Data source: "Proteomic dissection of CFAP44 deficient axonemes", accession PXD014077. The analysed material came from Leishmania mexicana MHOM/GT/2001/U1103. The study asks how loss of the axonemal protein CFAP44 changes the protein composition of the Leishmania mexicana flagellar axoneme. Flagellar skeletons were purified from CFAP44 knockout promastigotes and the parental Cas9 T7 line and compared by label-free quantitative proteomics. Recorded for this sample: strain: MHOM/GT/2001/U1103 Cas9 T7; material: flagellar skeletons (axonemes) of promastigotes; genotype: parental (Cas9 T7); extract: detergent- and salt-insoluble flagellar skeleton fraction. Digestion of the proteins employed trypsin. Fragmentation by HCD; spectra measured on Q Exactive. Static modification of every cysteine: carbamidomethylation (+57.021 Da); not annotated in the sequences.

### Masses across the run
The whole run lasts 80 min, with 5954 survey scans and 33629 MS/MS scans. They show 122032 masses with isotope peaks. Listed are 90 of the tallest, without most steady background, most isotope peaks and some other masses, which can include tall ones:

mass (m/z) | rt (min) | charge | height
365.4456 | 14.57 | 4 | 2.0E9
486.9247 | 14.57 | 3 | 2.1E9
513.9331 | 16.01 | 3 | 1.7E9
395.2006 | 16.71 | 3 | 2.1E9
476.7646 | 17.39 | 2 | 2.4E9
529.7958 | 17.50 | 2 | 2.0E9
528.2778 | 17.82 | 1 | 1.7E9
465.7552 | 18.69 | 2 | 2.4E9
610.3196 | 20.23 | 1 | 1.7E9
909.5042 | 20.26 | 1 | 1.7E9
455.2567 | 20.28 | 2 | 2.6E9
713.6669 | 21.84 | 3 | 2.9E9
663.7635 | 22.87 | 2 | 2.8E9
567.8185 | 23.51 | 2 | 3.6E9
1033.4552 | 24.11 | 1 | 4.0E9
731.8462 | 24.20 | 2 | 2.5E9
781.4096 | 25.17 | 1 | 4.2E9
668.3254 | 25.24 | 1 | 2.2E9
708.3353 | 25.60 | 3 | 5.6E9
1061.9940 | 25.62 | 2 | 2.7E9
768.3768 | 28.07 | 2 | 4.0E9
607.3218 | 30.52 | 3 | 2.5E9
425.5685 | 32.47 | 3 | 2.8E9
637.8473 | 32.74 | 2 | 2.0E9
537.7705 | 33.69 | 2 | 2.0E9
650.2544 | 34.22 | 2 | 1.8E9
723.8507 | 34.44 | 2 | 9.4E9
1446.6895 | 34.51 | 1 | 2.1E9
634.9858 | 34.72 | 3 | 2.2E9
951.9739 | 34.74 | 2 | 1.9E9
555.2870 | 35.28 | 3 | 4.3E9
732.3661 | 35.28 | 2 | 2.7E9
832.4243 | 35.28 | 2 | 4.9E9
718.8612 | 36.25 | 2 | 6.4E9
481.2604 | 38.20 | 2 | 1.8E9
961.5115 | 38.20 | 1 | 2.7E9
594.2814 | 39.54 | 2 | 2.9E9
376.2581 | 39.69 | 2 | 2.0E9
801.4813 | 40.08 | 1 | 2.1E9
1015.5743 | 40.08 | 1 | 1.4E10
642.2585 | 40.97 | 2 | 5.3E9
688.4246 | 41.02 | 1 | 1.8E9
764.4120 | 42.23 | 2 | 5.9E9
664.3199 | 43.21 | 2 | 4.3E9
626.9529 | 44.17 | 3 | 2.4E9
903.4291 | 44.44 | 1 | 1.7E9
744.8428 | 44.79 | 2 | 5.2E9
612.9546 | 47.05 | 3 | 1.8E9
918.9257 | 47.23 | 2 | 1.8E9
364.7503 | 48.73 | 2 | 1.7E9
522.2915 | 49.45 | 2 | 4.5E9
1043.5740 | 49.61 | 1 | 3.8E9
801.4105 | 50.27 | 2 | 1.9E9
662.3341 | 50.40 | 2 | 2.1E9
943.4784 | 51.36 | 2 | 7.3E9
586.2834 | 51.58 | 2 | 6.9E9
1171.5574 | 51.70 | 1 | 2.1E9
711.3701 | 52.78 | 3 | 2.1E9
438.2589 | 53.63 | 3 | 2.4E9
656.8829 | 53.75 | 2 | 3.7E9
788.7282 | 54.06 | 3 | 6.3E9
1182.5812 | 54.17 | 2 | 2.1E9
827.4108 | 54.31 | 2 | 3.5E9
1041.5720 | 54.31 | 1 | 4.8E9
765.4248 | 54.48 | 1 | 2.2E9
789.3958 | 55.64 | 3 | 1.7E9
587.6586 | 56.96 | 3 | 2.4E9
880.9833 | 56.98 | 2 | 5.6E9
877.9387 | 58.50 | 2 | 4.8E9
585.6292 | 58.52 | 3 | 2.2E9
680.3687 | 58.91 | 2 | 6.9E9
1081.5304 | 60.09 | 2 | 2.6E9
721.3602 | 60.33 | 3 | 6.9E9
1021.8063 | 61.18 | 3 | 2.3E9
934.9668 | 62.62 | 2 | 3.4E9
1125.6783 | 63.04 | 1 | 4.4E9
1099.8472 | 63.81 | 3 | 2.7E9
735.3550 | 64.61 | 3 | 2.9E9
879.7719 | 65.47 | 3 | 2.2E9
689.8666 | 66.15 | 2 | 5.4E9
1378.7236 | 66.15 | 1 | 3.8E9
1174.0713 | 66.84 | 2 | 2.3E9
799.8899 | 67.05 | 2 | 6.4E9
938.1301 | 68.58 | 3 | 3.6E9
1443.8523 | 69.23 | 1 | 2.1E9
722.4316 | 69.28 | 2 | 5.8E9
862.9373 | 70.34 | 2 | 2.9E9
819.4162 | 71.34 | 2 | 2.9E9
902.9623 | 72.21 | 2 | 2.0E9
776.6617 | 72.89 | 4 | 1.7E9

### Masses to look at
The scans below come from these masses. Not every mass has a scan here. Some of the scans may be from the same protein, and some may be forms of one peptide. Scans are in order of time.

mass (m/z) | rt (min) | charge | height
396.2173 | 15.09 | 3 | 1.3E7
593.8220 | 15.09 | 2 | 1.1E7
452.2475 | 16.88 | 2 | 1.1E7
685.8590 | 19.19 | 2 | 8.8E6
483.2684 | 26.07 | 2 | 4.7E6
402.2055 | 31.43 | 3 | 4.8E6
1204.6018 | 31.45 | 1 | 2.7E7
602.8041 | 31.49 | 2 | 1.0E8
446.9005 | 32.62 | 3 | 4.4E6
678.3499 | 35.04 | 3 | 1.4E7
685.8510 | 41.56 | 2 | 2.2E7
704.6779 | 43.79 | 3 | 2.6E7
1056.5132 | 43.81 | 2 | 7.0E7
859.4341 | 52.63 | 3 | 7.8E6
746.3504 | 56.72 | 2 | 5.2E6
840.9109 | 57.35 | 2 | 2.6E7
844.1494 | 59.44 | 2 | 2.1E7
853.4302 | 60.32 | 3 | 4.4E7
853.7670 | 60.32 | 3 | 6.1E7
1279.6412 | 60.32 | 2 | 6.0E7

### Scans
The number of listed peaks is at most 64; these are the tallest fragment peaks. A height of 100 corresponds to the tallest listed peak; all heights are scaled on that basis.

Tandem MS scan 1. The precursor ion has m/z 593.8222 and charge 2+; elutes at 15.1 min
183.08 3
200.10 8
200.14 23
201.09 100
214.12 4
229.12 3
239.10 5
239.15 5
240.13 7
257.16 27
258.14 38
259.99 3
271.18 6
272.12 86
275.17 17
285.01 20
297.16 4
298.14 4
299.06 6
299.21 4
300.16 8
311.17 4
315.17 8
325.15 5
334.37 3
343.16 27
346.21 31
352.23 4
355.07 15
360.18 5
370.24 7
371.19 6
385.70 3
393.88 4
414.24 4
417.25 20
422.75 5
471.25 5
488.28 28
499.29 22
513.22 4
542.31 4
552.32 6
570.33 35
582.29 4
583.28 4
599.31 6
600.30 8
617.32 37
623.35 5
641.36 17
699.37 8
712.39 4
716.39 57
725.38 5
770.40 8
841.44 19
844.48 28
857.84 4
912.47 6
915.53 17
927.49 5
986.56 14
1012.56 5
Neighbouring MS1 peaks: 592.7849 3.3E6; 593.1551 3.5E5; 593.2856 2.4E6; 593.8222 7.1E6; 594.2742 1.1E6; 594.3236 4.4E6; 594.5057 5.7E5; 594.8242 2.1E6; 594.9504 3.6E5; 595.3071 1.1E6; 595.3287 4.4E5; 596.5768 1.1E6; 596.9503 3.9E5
Fragment annotation:
y2: 275.17
y3: 346.21
y4: 417.25
y5: 488.28
y6: 617.32
y7: 716.39
y8: 844.48
y8 2+: 422.75
y9: 915.53
y10: 986.56
b2: 201.09
b3: 272.12
b4: 343.16
b5: 471.25
b6: 570.33
b7: 699.37
b8: 770.40
b8 2+: 385.70
b9: 841.44
b10: 912.47
y2-H2O: 257.16
y2-NH3: 258.14
y6-H2O: 599.31
y6-NH3: 600.30
y6-H2O 2+: 300.16
y8-NH3 2+: 414.24
b2-H2O: 183.08
b4-H2O: 325.15
b6-H2O: 552.32
a4: 315.17
int AQ: 200.10
int AK: 200.14
int AAA: 214.12
int VE: 229.12
int AAK: 271.18
int AKV: 299.21
int AAKV: 370.24
int VEAA: 371.19
Possible sequences: {"AEAAKVEAAAQK": "90%"}
Protein: Uncharacterized protein (LMXM_11_1030, E9ANP7)

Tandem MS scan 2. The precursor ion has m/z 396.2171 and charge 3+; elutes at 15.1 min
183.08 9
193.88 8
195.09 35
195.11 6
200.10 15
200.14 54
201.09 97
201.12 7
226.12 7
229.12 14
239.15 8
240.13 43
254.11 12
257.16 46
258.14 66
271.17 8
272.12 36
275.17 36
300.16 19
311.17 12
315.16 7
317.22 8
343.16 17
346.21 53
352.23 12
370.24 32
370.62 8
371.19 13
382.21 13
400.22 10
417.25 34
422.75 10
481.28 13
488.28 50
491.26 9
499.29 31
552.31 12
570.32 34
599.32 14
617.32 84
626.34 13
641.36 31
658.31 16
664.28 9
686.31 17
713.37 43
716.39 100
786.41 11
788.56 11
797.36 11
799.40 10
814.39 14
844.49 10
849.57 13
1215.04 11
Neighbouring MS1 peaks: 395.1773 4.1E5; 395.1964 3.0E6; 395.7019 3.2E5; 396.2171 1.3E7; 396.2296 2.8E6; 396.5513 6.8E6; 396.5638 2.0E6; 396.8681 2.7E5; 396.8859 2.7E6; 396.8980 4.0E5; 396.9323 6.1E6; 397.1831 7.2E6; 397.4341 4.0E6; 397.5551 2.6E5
Same neutral mass as scan 1, at another charge and at about the same time. The peaks in common include scan 1's y2, y3, y4, y5, y6, y7, y8 and y8 2+.
Fragment annotation:
y2: 275.17
y3: 346.21
y4: 417.25
y5: 488.28
y6: 617.32
y7: 716.39
y8: 844.49
y8 2+: 422.75
b2: 201.09
b3: 272.12
b4: 343.16
b6: 570.32
y2-H2O: 257.16
y2-NH3: 258.14
y4-NH3: 400.22
y6-H2O: 599.32
b2-H2O: 183.08
b3-H2O: 254.11
b6-H2O: 552.31
a4: 315.16
int AQ: 200.10
int AK: 200.14
int VE-CO: 201.12
int VE: 229.12
int AAK: 271.17
int VEA: 300.16
int AAKV: 370.24
int VEAA: 371.19
Possible sequences: {"AEAAKVEAAAQK": "90%"}
Protein: Uncharacterized protein (LMXM_11_1030, E9ANP7)

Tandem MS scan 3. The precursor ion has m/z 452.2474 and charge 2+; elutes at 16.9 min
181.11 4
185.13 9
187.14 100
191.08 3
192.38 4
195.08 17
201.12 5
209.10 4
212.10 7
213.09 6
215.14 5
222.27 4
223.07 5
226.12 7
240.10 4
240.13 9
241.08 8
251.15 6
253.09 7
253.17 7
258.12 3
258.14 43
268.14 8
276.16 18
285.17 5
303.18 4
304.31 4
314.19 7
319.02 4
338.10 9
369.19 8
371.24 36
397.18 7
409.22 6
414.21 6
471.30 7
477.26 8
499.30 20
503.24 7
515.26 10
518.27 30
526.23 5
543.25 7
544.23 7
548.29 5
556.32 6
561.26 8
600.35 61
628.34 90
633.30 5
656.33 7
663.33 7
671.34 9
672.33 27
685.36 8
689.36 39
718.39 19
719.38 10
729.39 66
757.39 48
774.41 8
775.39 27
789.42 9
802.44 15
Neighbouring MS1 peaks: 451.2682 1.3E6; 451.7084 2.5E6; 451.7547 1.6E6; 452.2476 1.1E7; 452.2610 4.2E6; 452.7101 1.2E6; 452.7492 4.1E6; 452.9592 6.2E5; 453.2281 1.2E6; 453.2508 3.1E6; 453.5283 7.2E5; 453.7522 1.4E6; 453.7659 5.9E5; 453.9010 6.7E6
Fragment annotation:
y2: 276.16
y6: 802.44
b4: 499.30
b5: 628.34
b6: 757.39
y2-H2O: 258.14
b3-NH3: 369.19
a4: 471.30
a5: 600.35
a6: 729.39
Possible sequences: {"TRQLEEK": "25%", "TLLNWEK": "15%"}
Another sequence also explains some of the peaks.

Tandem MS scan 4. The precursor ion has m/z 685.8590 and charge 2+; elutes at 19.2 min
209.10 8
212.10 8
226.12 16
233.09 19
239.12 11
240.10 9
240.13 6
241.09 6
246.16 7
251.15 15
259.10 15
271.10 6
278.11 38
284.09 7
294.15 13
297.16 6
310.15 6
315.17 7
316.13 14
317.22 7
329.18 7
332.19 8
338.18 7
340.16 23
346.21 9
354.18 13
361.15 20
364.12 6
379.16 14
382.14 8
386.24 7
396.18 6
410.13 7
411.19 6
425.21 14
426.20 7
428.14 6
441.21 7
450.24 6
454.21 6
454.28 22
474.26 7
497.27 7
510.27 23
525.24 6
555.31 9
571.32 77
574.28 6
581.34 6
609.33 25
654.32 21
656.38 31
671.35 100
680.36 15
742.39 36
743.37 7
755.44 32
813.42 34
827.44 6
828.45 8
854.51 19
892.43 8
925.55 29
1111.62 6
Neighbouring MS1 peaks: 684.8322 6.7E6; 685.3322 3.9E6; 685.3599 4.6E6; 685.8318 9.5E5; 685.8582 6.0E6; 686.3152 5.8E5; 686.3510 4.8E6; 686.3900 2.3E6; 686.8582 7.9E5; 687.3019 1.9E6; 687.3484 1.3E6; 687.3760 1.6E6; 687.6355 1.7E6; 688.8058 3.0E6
Fragment annotation:
y3: 332.19
y5: 574.28
y6: 671.35
y7: 742.39
y8: 813.42
b4: 315.17
y6-NH3: 654.32
b4-H2O: 297.16
b5-H2O: 354.18
b6-H2O: 441.21
int AAP: 240.13
int SVAA: 329.18
int PNQ: 340.16
int PNQN: 454.21
int PNQNA: 525.24
Possible sequences: {"LGGSGSVAAPNQNAK": "90%"}
Protein: BRO1 domain-containing protein (LMXM_20_1500, E9AUT9)
Probably co-isolated: SGNGEAVVTTHAVK (2+, m/z 685.36): b3 259.10, b4 316.13, y3 317.22, y4 454.28, y7 755.44, y8 854.51, y9 925.55

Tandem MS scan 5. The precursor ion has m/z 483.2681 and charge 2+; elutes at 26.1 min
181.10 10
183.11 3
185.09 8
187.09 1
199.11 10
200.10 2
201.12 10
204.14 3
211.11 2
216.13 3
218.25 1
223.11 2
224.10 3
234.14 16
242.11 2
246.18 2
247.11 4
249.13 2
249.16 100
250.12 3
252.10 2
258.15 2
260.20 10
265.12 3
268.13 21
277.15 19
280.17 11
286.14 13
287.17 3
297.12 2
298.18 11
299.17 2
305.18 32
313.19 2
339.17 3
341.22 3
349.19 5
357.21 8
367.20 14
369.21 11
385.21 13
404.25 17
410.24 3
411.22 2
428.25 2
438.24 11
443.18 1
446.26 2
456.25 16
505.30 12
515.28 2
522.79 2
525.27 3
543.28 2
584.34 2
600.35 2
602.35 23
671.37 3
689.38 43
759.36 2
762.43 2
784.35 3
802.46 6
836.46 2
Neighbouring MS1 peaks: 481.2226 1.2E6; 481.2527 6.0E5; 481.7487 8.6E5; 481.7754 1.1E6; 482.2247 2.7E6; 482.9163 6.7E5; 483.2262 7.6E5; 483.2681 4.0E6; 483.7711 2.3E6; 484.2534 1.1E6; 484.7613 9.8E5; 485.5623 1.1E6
Fragment annotation:
y2: 234.14
y3: 305.18
y4: 404.25
y5: 505.30
y6: 602.35
y7: 689.38
y8: 802.46
b2: 277.15
y2-H2O: 216.13
y3-H2O: 287.17
y6-H2O: 584.34
y7-H2O: 671.37
a2: 249.16
int PT-H2O: 181.10
int LS-H2O: 183.11
int SP: 185.09
int PT: 199.11
int LS: 201.12
int VAS: 258.15
int SPT-H2O: 268.13
int LSP-H2O: 280.17
int SPT: 286.14
int LSP: 298.18
int PTVA: 369.21
int SPTV: 385.21
int PTVAS: 456.25
Possible sequences: {"YLSPTVASK": "99%"}
Protein: Cyclic nucleotide-binding protein-like protein (LMXM_31_3970, E9B3H5)

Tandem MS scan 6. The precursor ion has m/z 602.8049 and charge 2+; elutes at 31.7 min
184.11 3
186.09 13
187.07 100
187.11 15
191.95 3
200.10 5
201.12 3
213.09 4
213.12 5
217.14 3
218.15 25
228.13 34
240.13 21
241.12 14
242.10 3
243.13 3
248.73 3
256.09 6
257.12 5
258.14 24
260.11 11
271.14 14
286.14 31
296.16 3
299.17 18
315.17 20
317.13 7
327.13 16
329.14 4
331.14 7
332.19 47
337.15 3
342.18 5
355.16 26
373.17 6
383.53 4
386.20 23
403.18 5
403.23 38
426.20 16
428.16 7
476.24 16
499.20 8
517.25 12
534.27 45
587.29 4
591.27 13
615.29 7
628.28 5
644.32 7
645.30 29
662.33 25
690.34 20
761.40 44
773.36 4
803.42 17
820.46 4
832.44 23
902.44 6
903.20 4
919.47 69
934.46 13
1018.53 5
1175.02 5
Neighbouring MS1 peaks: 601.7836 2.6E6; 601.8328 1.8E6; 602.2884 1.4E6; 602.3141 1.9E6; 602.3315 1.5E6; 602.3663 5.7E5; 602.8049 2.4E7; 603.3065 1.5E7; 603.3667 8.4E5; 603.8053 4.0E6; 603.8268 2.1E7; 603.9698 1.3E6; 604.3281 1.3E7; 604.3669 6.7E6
Fragment annotation:
y2: 218.15
y3: 332.19
y4: 403.23
y5: 534.27
y6: 662.33
y7: 761.40
y8: 832.44
y9: 919.47
y10: 1018.53
b2: 187.07
b3: 286.14
b4: 373.17
y2-NH3: 201.12
y3-NH3: 315.17
y4-NH3: 386.20
y5-NH3: 517.25
y6-NH3: 645.30
y9-NH3: 902.44
b4-H2O: 355.16
b5-H2O: 426.20
a3: 258.14
int AN: 186.09
int VS: 187.11
int VQ: 228.13
int ANA: 257.12
int QM: 260.11
int AVQ: 299.17
int MAN: 317.13
int QMA: 331.14
Possible sequences: {"DAVSAVQMANAK": "90%"}
Protein: Uncharacterized protein (LMXM_06_0270, E9AKQ5)

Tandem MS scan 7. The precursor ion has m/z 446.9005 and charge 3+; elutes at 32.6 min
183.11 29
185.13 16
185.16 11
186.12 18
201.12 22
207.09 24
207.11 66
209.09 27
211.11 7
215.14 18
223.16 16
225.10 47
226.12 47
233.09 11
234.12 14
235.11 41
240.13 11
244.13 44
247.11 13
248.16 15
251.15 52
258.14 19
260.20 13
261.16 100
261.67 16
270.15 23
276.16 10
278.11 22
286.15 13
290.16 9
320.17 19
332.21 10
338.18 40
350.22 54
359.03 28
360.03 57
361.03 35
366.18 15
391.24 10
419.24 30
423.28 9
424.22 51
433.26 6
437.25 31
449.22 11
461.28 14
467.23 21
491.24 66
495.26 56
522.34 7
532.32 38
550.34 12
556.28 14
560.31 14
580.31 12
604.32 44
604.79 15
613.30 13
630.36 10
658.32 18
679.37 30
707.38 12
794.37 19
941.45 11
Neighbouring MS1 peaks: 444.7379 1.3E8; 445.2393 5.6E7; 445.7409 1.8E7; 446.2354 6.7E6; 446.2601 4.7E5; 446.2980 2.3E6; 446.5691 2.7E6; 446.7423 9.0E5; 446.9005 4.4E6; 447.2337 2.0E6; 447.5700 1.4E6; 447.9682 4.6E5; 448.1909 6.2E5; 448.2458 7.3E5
Fragment annotation:
y2: 248.16
y7: 941.45
y9 2+: 556.28
y10 2+: 613.30
y10-NH3 2+: 604.79
b2-NH3: 211.11
Possible sequences: {"LNGLFRETCTK": "70%"}
Protein: Uncharacterized protein (LMXM_11_1030, E9ANP7), if the peptide is right

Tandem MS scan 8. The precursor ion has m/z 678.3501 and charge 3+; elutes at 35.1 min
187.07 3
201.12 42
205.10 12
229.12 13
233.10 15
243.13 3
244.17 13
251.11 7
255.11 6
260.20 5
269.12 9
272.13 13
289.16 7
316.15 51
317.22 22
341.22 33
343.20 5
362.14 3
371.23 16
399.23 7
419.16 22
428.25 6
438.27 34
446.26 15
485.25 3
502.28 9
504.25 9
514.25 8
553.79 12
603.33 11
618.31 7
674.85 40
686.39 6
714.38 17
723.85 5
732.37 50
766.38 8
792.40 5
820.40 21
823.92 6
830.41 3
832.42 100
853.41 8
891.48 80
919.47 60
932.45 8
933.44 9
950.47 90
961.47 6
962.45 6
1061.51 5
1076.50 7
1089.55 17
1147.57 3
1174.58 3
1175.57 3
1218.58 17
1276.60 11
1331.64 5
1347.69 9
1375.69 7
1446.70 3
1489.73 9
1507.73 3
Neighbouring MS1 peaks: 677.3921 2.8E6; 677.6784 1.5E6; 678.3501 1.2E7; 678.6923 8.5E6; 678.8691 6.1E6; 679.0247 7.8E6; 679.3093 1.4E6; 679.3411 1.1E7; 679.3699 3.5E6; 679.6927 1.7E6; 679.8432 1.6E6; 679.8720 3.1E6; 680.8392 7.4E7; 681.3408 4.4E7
Fragment annotation: none made
Possible sequences: no reliable match

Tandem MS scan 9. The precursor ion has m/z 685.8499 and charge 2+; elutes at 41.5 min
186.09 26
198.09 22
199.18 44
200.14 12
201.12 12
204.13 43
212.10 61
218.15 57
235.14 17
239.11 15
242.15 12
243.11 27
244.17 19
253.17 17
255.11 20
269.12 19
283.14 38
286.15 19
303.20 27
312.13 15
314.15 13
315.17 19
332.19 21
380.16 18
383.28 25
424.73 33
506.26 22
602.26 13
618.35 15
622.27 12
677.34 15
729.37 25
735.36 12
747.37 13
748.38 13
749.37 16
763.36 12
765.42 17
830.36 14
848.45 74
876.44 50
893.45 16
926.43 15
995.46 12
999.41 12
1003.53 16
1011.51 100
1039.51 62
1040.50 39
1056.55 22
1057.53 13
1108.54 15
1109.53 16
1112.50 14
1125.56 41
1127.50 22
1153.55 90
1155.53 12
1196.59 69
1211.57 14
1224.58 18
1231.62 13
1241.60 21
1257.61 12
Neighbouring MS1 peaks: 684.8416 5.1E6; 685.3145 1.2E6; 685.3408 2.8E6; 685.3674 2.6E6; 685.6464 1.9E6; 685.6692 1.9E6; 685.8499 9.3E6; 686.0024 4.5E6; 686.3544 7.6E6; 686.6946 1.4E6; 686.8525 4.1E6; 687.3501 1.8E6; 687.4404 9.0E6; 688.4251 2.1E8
Fragment annotation:
y2: 218.15
y3: 332.19
y11: 1056.55
y14: 1257.61
b4: 315.17
b12: 1039.51
b13: 1153.55
b14: 1224.58
y2-NH3: 201.12
y12-H2O: 1125.56
b11-H2O: 893.45
a3: 200.14
a12: 1011.51
a14: 1196.59
precursor-NH3 2+: 677.34
int VAA: 242.15
int APN: 283.14
int QNA: 314.15
Possible sequences: {"LGGSGSVAAPNQNAK": "60%"}
Protein: BRO1 domain-containing protein (LMXM_20_1500, E9AUT9), if the peptide is right

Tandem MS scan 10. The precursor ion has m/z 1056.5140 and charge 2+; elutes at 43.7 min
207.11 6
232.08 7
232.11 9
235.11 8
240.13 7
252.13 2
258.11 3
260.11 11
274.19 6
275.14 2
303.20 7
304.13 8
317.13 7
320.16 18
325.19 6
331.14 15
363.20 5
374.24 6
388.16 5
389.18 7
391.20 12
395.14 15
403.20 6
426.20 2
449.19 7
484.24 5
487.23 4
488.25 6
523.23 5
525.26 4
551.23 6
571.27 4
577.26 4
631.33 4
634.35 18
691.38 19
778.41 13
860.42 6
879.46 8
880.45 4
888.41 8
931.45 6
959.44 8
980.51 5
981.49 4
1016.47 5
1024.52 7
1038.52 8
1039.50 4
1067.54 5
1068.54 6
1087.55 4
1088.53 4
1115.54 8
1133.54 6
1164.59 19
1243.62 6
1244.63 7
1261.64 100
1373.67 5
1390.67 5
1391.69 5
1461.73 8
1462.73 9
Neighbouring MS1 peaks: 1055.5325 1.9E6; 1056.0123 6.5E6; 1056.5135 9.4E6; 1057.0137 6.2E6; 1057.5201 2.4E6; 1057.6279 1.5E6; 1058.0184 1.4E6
Fragment annotation:
y3: 303.20
y4: 374.24
y6: 634.35
y7: 691.38
y8: 778.41
y9: 879.46
y10: 980.51
y11: 1067.54
y12: 1164.59
y13: 1261.64
y13 2+: 631.33
y14: 1390.67
y15: 1461.73
b3: 320.16
b4: 391.20
b5: 551.23
y11-H2O 2+: 525.26
y13-H2O: 1243.62
y13-NH3: 1244.63
y14-NH3: 1373.67
a4: 363.20
a5: 523.23
int YA-CO: 207.11
int AC: 232.08
int CV-CO: 232.11
int YA: 235.11
int CV: 260.11
int ACV: 331.14
int GPYA: 389.18
int YAC: 395.14
int PPSTT: 484.24
int PYAGV: 488.25
y11 iso1: 1068.54
y15 iso1: 1462.73
Possible sequences: {"GVYACVAEPPSTTSGPYAGVK selected as M+1": "99%"}
Protein: Uncharacterized protein (LMXM_11_1030, E9ANP7)

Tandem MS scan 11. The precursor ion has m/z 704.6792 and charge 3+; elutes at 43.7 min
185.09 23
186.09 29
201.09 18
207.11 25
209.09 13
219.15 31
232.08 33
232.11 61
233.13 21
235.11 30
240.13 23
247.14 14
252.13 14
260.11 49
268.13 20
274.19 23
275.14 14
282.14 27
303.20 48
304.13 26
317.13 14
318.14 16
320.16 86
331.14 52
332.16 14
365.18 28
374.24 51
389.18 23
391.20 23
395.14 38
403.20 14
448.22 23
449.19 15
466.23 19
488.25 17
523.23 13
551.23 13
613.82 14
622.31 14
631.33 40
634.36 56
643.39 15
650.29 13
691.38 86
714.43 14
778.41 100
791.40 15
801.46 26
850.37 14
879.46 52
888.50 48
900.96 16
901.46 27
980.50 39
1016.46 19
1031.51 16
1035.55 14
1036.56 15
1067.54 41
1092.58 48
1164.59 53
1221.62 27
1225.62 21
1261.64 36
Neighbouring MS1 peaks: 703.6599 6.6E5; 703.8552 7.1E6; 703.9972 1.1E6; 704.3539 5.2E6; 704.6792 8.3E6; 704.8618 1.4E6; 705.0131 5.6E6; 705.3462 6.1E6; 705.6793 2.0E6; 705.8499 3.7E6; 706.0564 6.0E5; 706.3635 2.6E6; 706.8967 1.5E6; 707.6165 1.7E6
Fragment annotation:
y3: 303.20
y4: 374.24
y6: 634.36
y7: 691.38
y8: 778.41
y9: 879.46
y10: 980.50
y11: 1067.54
y12: 1164.59
y13: 1261.64
y13 2+: 631.33
b3: 320.16
b4: 391.20
b5: 551.23
b6: 650.29
b8: 850.37
a5: 523.23
int PS: 185.09
int AE: 201.09
int YA-CO: 207.11
int AC: 232.08
int CV-CO: 232.11
int YA: 235.11
int CV: 260.11
int PPS: 282.14
int GPY: 318.14
int ACV: 331.14
int GPYA: 389.18
int YAC: 395.14
Possible sequences: {"GVYACVAEPPSTTSGPYAGVK selected as M+1": "99%"}
Protein: Uncharacterized protein (LMXM_11_1030, E9ANP7)

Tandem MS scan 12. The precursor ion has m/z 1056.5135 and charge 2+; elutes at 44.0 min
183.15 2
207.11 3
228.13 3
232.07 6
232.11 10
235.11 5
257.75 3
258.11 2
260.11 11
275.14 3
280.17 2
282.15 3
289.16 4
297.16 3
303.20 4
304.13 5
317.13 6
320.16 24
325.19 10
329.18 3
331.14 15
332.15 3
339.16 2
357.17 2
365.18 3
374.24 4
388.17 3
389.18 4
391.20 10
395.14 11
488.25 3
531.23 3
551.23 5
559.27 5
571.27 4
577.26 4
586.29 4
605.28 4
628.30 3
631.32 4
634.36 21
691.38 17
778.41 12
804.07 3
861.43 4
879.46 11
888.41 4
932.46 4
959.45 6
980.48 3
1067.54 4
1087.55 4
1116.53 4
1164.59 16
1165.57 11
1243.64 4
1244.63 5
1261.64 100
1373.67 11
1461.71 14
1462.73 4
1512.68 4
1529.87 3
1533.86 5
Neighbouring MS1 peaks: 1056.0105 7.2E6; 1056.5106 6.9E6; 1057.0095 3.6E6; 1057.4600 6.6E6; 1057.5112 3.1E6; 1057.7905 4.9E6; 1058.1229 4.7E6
Fragment annotation:
y3: 303.20
y4: 374.24
y6: 634.36
y7: 691.38
y8: 778.41
y9: 879.46
y11: 1067.54
y12: 1164.59
y13: 1261.64
y13 2+: 631.32
y15: 1461.71
b3: 320.16
b4: 391.20
b5: 551.23
y13-H2O: 1243.64
y13-NH3: 1244.63
y14-NH3: 1373.67
int YA-CO: 207.11
int AGV: 228.13
int AC: 232.07
int CV-CO: 232.11
int YA: 235.11
int CV: 260.11
int PPS: 282.15
int ACV: 331.14
int GPYA: 389.18
int YAC: 395.14
int PYAGV: 488.25
int PPSTTS: 571.27
Possible sequences: {"GVYACVAEPPSTTSGPYAGVK selected as M+1": "99%"}
Protein: Uncharacterized protein (LMXM_11_1030, E9ANP7)

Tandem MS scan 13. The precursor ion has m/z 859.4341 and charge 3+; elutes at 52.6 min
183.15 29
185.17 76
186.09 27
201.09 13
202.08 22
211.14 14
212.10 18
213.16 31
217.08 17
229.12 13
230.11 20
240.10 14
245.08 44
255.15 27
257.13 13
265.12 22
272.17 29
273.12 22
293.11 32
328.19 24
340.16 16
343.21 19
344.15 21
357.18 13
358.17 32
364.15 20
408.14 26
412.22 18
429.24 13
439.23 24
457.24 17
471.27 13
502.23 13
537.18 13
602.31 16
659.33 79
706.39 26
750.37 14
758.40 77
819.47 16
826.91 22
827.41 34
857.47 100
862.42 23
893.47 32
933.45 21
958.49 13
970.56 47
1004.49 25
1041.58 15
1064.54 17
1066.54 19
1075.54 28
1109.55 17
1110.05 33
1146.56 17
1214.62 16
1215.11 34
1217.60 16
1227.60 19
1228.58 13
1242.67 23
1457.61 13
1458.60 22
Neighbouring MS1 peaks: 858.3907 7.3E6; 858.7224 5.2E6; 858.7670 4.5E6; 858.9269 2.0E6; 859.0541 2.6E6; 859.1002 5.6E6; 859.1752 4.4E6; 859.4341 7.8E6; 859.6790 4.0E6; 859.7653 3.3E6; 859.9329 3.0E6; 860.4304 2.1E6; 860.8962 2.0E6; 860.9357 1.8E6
Fragment annotation:
y2: 272.17
y3: 343.21
y4: 471.27
y5: 602.31
y6: 659.33
y7: 758.40
y8: 857.47
y8 2+: 429.24
y9: 970.56
y10: 1041.58
y12: 1242.67
b3: 230.11
b5: 358.17
b6: 457.24
y2-NH3: 255.15
b3-H2O: 212.10
b5-H2O: 340.16
b6-H2O: 439.23
int GGA: 186.09
int ASN: 273.12
Possible sequences: {"ATGGAVQAM(ox)QATSAASNAIVVGMQAPR selected as M+2": "95%"}
Protein: Uncharacterized protein (LMXM_11_1030, E9ANP7)

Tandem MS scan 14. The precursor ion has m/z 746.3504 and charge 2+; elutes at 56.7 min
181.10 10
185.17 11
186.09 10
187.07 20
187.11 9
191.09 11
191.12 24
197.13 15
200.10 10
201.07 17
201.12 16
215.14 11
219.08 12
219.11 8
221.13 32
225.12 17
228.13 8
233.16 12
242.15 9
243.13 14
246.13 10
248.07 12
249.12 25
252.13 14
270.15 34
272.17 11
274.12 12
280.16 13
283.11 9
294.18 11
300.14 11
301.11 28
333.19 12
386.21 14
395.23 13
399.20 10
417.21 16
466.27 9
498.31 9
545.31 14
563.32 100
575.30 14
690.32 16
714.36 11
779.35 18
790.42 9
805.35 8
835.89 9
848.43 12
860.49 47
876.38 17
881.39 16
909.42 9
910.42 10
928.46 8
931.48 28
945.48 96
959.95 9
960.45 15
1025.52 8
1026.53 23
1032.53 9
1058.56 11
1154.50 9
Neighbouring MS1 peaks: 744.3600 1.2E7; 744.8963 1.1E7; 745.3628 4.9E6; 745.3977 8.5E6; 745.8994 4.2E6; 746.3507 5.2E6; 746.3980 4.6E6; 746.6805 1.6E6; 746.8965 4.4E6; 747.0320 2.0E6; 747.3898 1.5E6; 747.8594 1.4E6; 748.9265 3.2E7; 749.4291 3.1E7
Fragment annotation:
y3: 333.19
y7: 848.43
y8: 945.48
y9: 1058.56
b2: 187.07
y8-NH3: 928.46
Possible sequences: {"DASCLPCLLEASR": "90%"}
Protein: Uncharacterized protein (LMXM_36_5250, E9ATV9)

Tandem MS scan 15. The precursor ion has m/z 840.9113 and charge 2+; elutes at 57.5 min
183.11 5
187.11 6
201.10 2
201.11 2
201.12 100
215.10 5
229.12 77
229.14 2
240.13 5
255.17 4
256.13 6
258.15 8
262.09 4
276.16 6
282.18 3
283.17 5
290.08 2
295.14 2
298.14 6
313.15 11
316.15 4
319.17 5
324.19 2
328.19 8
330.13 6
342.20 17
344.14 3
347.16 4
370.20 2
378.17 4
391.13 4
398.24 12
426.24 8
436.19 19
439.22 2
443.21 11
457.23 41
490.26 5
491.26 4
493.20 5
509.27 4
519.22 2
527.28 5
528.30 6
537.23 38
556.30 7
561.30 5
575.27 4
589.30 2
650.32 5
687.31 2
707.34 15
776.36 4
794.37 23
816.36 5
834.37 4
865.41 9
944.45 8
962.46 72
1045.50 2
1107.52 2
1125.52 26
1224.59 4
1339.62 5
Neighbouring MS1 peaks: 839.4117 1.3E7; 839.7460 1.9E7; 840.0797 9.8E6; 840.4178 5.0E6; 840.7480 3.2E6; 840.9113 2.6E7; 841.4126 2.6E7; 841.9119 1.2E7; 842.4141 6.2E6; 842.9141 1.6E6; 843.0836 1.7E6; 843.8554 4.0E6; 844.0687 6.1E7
Fragment annotation:
y2: 276.16
y3: 436.19
y4: 537.23
y5: 650.32
y6: 707.34
y7: 794.37
y8: 865.41
y9: 962.46
y10: 1125.52
y11: 1224.59
y12: 1339.62
b2: 229.12
b3: 342.20
b4: 457.23
b5: 556.30
y2-H2O: 258.15
y4-H2O: 519.22
y7-H2O: 776.36
y9-H2O: 944.45
y10-H2O: 1107.52
b3-H2O: 324.19
b4-H2O: 439.22
a2: 201.12
a5: 528.30
int DV-CO: 187.11
int DV: 215.10
int PAS: 256.13
int TC: 262.09
int CE: 290.08
int PASG: 313.15
int LDV: 328.19
int DVY: 378.17
int TCE: 391.13
int PASGI: 426.24
int PASGIT: 527.28
Possible sequences: {"DILDVYPASGITCEK": "99%"}
Protein: Uncharacterized protein (LMXM_11_1030, E9ANP7)

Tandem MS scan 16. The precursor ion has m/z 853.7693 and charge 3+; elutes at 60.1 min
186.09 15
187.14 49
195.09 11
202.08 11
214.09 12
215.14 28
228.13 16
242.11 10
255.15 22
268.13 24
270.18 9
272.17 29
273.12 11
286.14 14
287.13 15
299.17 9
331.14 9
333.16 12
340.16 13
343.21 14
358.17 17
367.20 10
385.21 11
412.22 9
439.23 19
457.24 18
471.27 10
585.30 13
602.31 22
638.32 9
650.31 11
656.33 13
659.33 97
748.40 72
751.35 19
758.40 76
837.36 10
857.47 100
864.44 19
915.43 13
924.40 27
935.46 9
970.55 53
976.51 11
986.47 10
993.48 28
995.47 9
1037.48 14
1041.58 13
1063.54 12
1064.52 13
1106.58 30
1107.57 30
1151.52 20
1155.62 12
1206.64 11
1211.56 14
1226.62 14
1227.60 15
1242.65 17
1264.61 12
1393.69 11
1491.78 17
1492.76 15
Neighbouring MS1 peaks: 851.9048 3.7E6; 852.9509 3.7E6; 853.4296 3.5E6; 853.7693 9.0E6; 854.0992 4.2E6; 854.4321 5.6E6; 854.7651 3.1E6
Fragment annotation:
y2: 272.17
y3: 343.21
y4: 471.27
y5: 602.31
y6: 659.33
y7: 758.40
y8: 857.47
y9: 970.55
y10: 1041.58
y11: 1155.62
y12: 1242.65
b4: 287.13
b5: 358.17
b6: 457.24
b7: 585.30
b8: 656.33
b10: 915.43
b11: 986.47
y2-NH3: 255.15
b5-H2O: 340.16
b6-H2O: 439.23
b8-H2O: 638.32
int NA: 186.09
int SN: 202.08
int VQ: 228.13
int ASN: 273.12
int AVQ: 299.17
int QAM: 331.14
Possible sequences: {"ATGGAVQAMQATSAASNAIVVGMQAPR selected as M+1": "99%"}
Protein: Uncharacterized protein (LMXM_11_1030, E9ANP7)

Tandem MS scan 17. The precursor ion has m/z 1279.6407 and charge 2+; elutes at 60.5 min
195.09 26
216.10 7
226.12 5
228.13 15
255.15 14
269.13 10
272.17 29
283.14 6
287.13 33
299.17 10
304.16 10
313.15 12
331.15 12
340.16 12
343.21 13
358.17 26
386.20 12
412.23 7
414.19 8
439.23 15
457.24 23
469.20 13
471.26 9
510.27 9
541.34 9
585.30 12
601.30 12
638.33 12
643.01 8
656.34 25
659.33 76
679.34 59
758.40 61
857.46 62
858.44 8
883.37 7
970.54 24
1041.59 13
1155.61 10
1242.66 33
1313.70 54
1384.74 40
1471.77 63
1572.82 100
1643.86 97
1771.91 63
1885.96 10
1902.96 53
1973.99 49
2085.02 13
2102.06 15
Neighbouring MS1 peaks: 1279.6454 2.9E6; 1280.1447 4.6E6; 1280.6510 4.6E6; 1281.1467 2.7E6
Fragment annotation:
y2: 272.17
y3: 343.21
y4: 471.26
y6: 659.33
y7: 758.40
y8: 857.46
y9: 970.54
y10: 1041.59
y12: 1242.66
y13: 1313.70
y14: 1384.74
y15: 1471.77
y16: 1572.82
y17: 1643.86
y18: 1771.91
y19: 1902.96
y20: 1973.99
y21: 2102.06
b4: 287.13
b5: 358.17
b6: 457.24
b7: 585.30
b8: 656.34
y2-NH3: 255.15
y21-NH3: 2085.02
b4-H2O: 269.13
b5-H2O: 340.16
b6-H2O: 439.23
b8-H2O: 638.33
int TGG: 216.10
int VQ: 228.13
int AVQ: 299.17
int QAM: 331.15
int SNAI: 386.20
Possible sequences: {"ATGGAVQAMQATSAASNAIVVGMQAPR": "99%"}
Protein: Uncharacterized protein (LMXM_11_1030, E9ANP7)

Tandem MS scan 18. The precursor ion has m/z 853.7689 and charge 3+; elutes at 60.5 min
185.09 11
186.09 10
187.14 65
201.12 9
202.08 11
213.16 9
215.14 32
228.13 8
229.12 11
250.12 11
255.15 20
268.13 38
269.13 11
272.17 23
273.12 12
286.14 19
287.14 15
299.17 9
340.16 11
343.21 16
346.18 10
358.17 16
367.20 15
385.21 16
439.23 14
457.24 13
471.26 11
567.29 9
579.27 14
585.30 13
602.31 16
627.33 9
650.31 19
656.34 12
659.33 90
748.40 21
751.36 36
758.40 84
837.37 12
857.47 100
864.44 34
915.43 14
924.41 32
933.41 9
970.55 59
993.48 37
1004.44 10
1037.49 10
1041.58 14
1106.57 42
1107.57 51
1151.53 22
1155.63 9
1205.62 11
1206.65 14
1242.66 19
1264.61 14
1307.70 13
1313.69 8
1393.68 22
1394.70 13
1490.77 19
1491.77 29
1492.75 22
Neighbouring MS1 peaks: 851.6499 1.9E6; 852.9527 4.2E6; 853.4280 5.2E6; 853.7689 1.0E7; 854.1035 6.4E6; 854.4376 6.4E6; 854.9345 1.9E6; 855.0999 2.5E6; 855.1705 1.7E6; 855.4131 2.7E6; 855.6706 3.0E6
Fragment annotation:
y2: 272.17
y3: 343.21
y4: 471.26
y5: 602.31
y6: 659.33
y7: 758.40
y8: 857.47
y9: 970.55
y10: 1041.58
y11: 1155.63
y12: 1242.66
y13: 1313.69
b4: 287.14
b5: 358.17
b6: 457.24
b7: 585.30
b8: 656.34
b10: 915.43
y2-NH3: 255.15
b4-H2O: 269.13
b5-H2O: 340.16
b6-H2O: 439.23
b7-H2O: 567.29
int NA: 186.09
int SN: 202.08
int IV: 213.16
int VQ: 228.13
int ASN: 273.12
int AVQ: 299.17
Possible sequences: {"ATGGAVQAMQATSAASNAIVVGMQAPR selected as M+1": "99%"}
Protein: Uncharacterized protein (LMXM_11_1030, E9ANP7)

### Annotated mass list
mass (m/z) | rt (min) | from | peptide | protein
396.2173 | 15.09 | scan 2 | AEAAKVEAAAQK | Uncharacterized protein (E9ANP7)
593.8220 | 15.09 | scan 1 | AEAAKVEAAAQK | Uncharacterized protein (E9ANP7)
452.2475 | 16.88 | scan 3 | TRQLEEK (only a guess) | -
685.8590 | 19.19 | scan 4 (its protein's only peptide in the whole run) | LGGSGSVAAPNQNAK | BRO1 domain-containing protein (E9AUT9) (rests on one peptide)
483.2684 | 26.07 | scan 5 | YLSPTVASK | Cyclic nucleotide-binding protein-like protein (E9B3H5)
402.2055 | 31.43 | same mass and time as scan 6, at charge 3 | DAVSAVQMANAK | Uncharacterized protein (E9AKQ5)
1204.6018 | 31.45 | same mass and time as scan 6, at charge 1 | DAVSAVQMANAK | Uncharacterized protein (E9AKQ5)
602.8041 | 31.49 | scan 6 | DAVSAVQMANAK | Uncharacterized protein (E9AKQ5)
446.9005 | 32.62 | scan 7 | LNGLFRETCTK (uncertain) | Uncharacterized protein (E9ANP7), if the peptide is right
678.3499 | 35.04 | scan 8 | unlabelled | -
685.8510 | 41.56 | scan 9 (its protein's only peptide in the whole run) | LGGSGSVAAPNQNAK (uncertain) | BRO1 domain-containing protein (E9AUT9), if the peptide is right (rests on one peptide)
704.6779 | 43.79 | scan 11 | GVYACVAEPPSTTSGPYAGVK selected as M+1 | Uncharacterized protein (E9ANP7)
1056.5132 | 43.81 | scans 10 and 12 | GVYACVAEPPSTTSGPYAGVK selected as M+1 | Uncharacterized protein (E9ANP7)
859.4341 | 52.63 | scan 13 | ATGGAVQAM(ox)QATSAASNAIVVGMQAPR selected as M+2 | Uncharacterized protein (E9ANP7)
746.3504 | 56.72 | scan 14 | DASCLPCLLEASR | Uncharacterized protein (E9ATV9)
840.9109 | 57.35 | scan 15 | DILDVYPASGITCEK | Uncharacterized protein (E9ANP7)
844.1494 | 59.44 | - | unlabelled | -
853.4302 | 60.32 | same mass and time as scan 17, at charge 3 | ATGGAVQAMQATSAASNAIVVGMQAPR | Uncharacterized protein (E9ANP7)
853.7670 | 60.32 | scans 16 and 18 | ATGGAVQAMQATSAASNAIVVGMQAPR selected as M+1 | Uncharacterized protein (E9ANP7)
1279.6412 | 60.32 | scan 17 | ATGGAVQAMQATSAASNAIVVGMQAPR | Uncharacterized protein (E9ANP7)

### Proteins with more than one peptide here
- Scans 1, 2, 10, 11, 12, 13, 15, 16, 17 and 18: 4 peptides of Uncharacterized protein (LMXM_11_1030, E9ANP7). These scans cover residues 27-74, 94-108 and 248-259 of its 268 residues. Scan 7 may belong here too.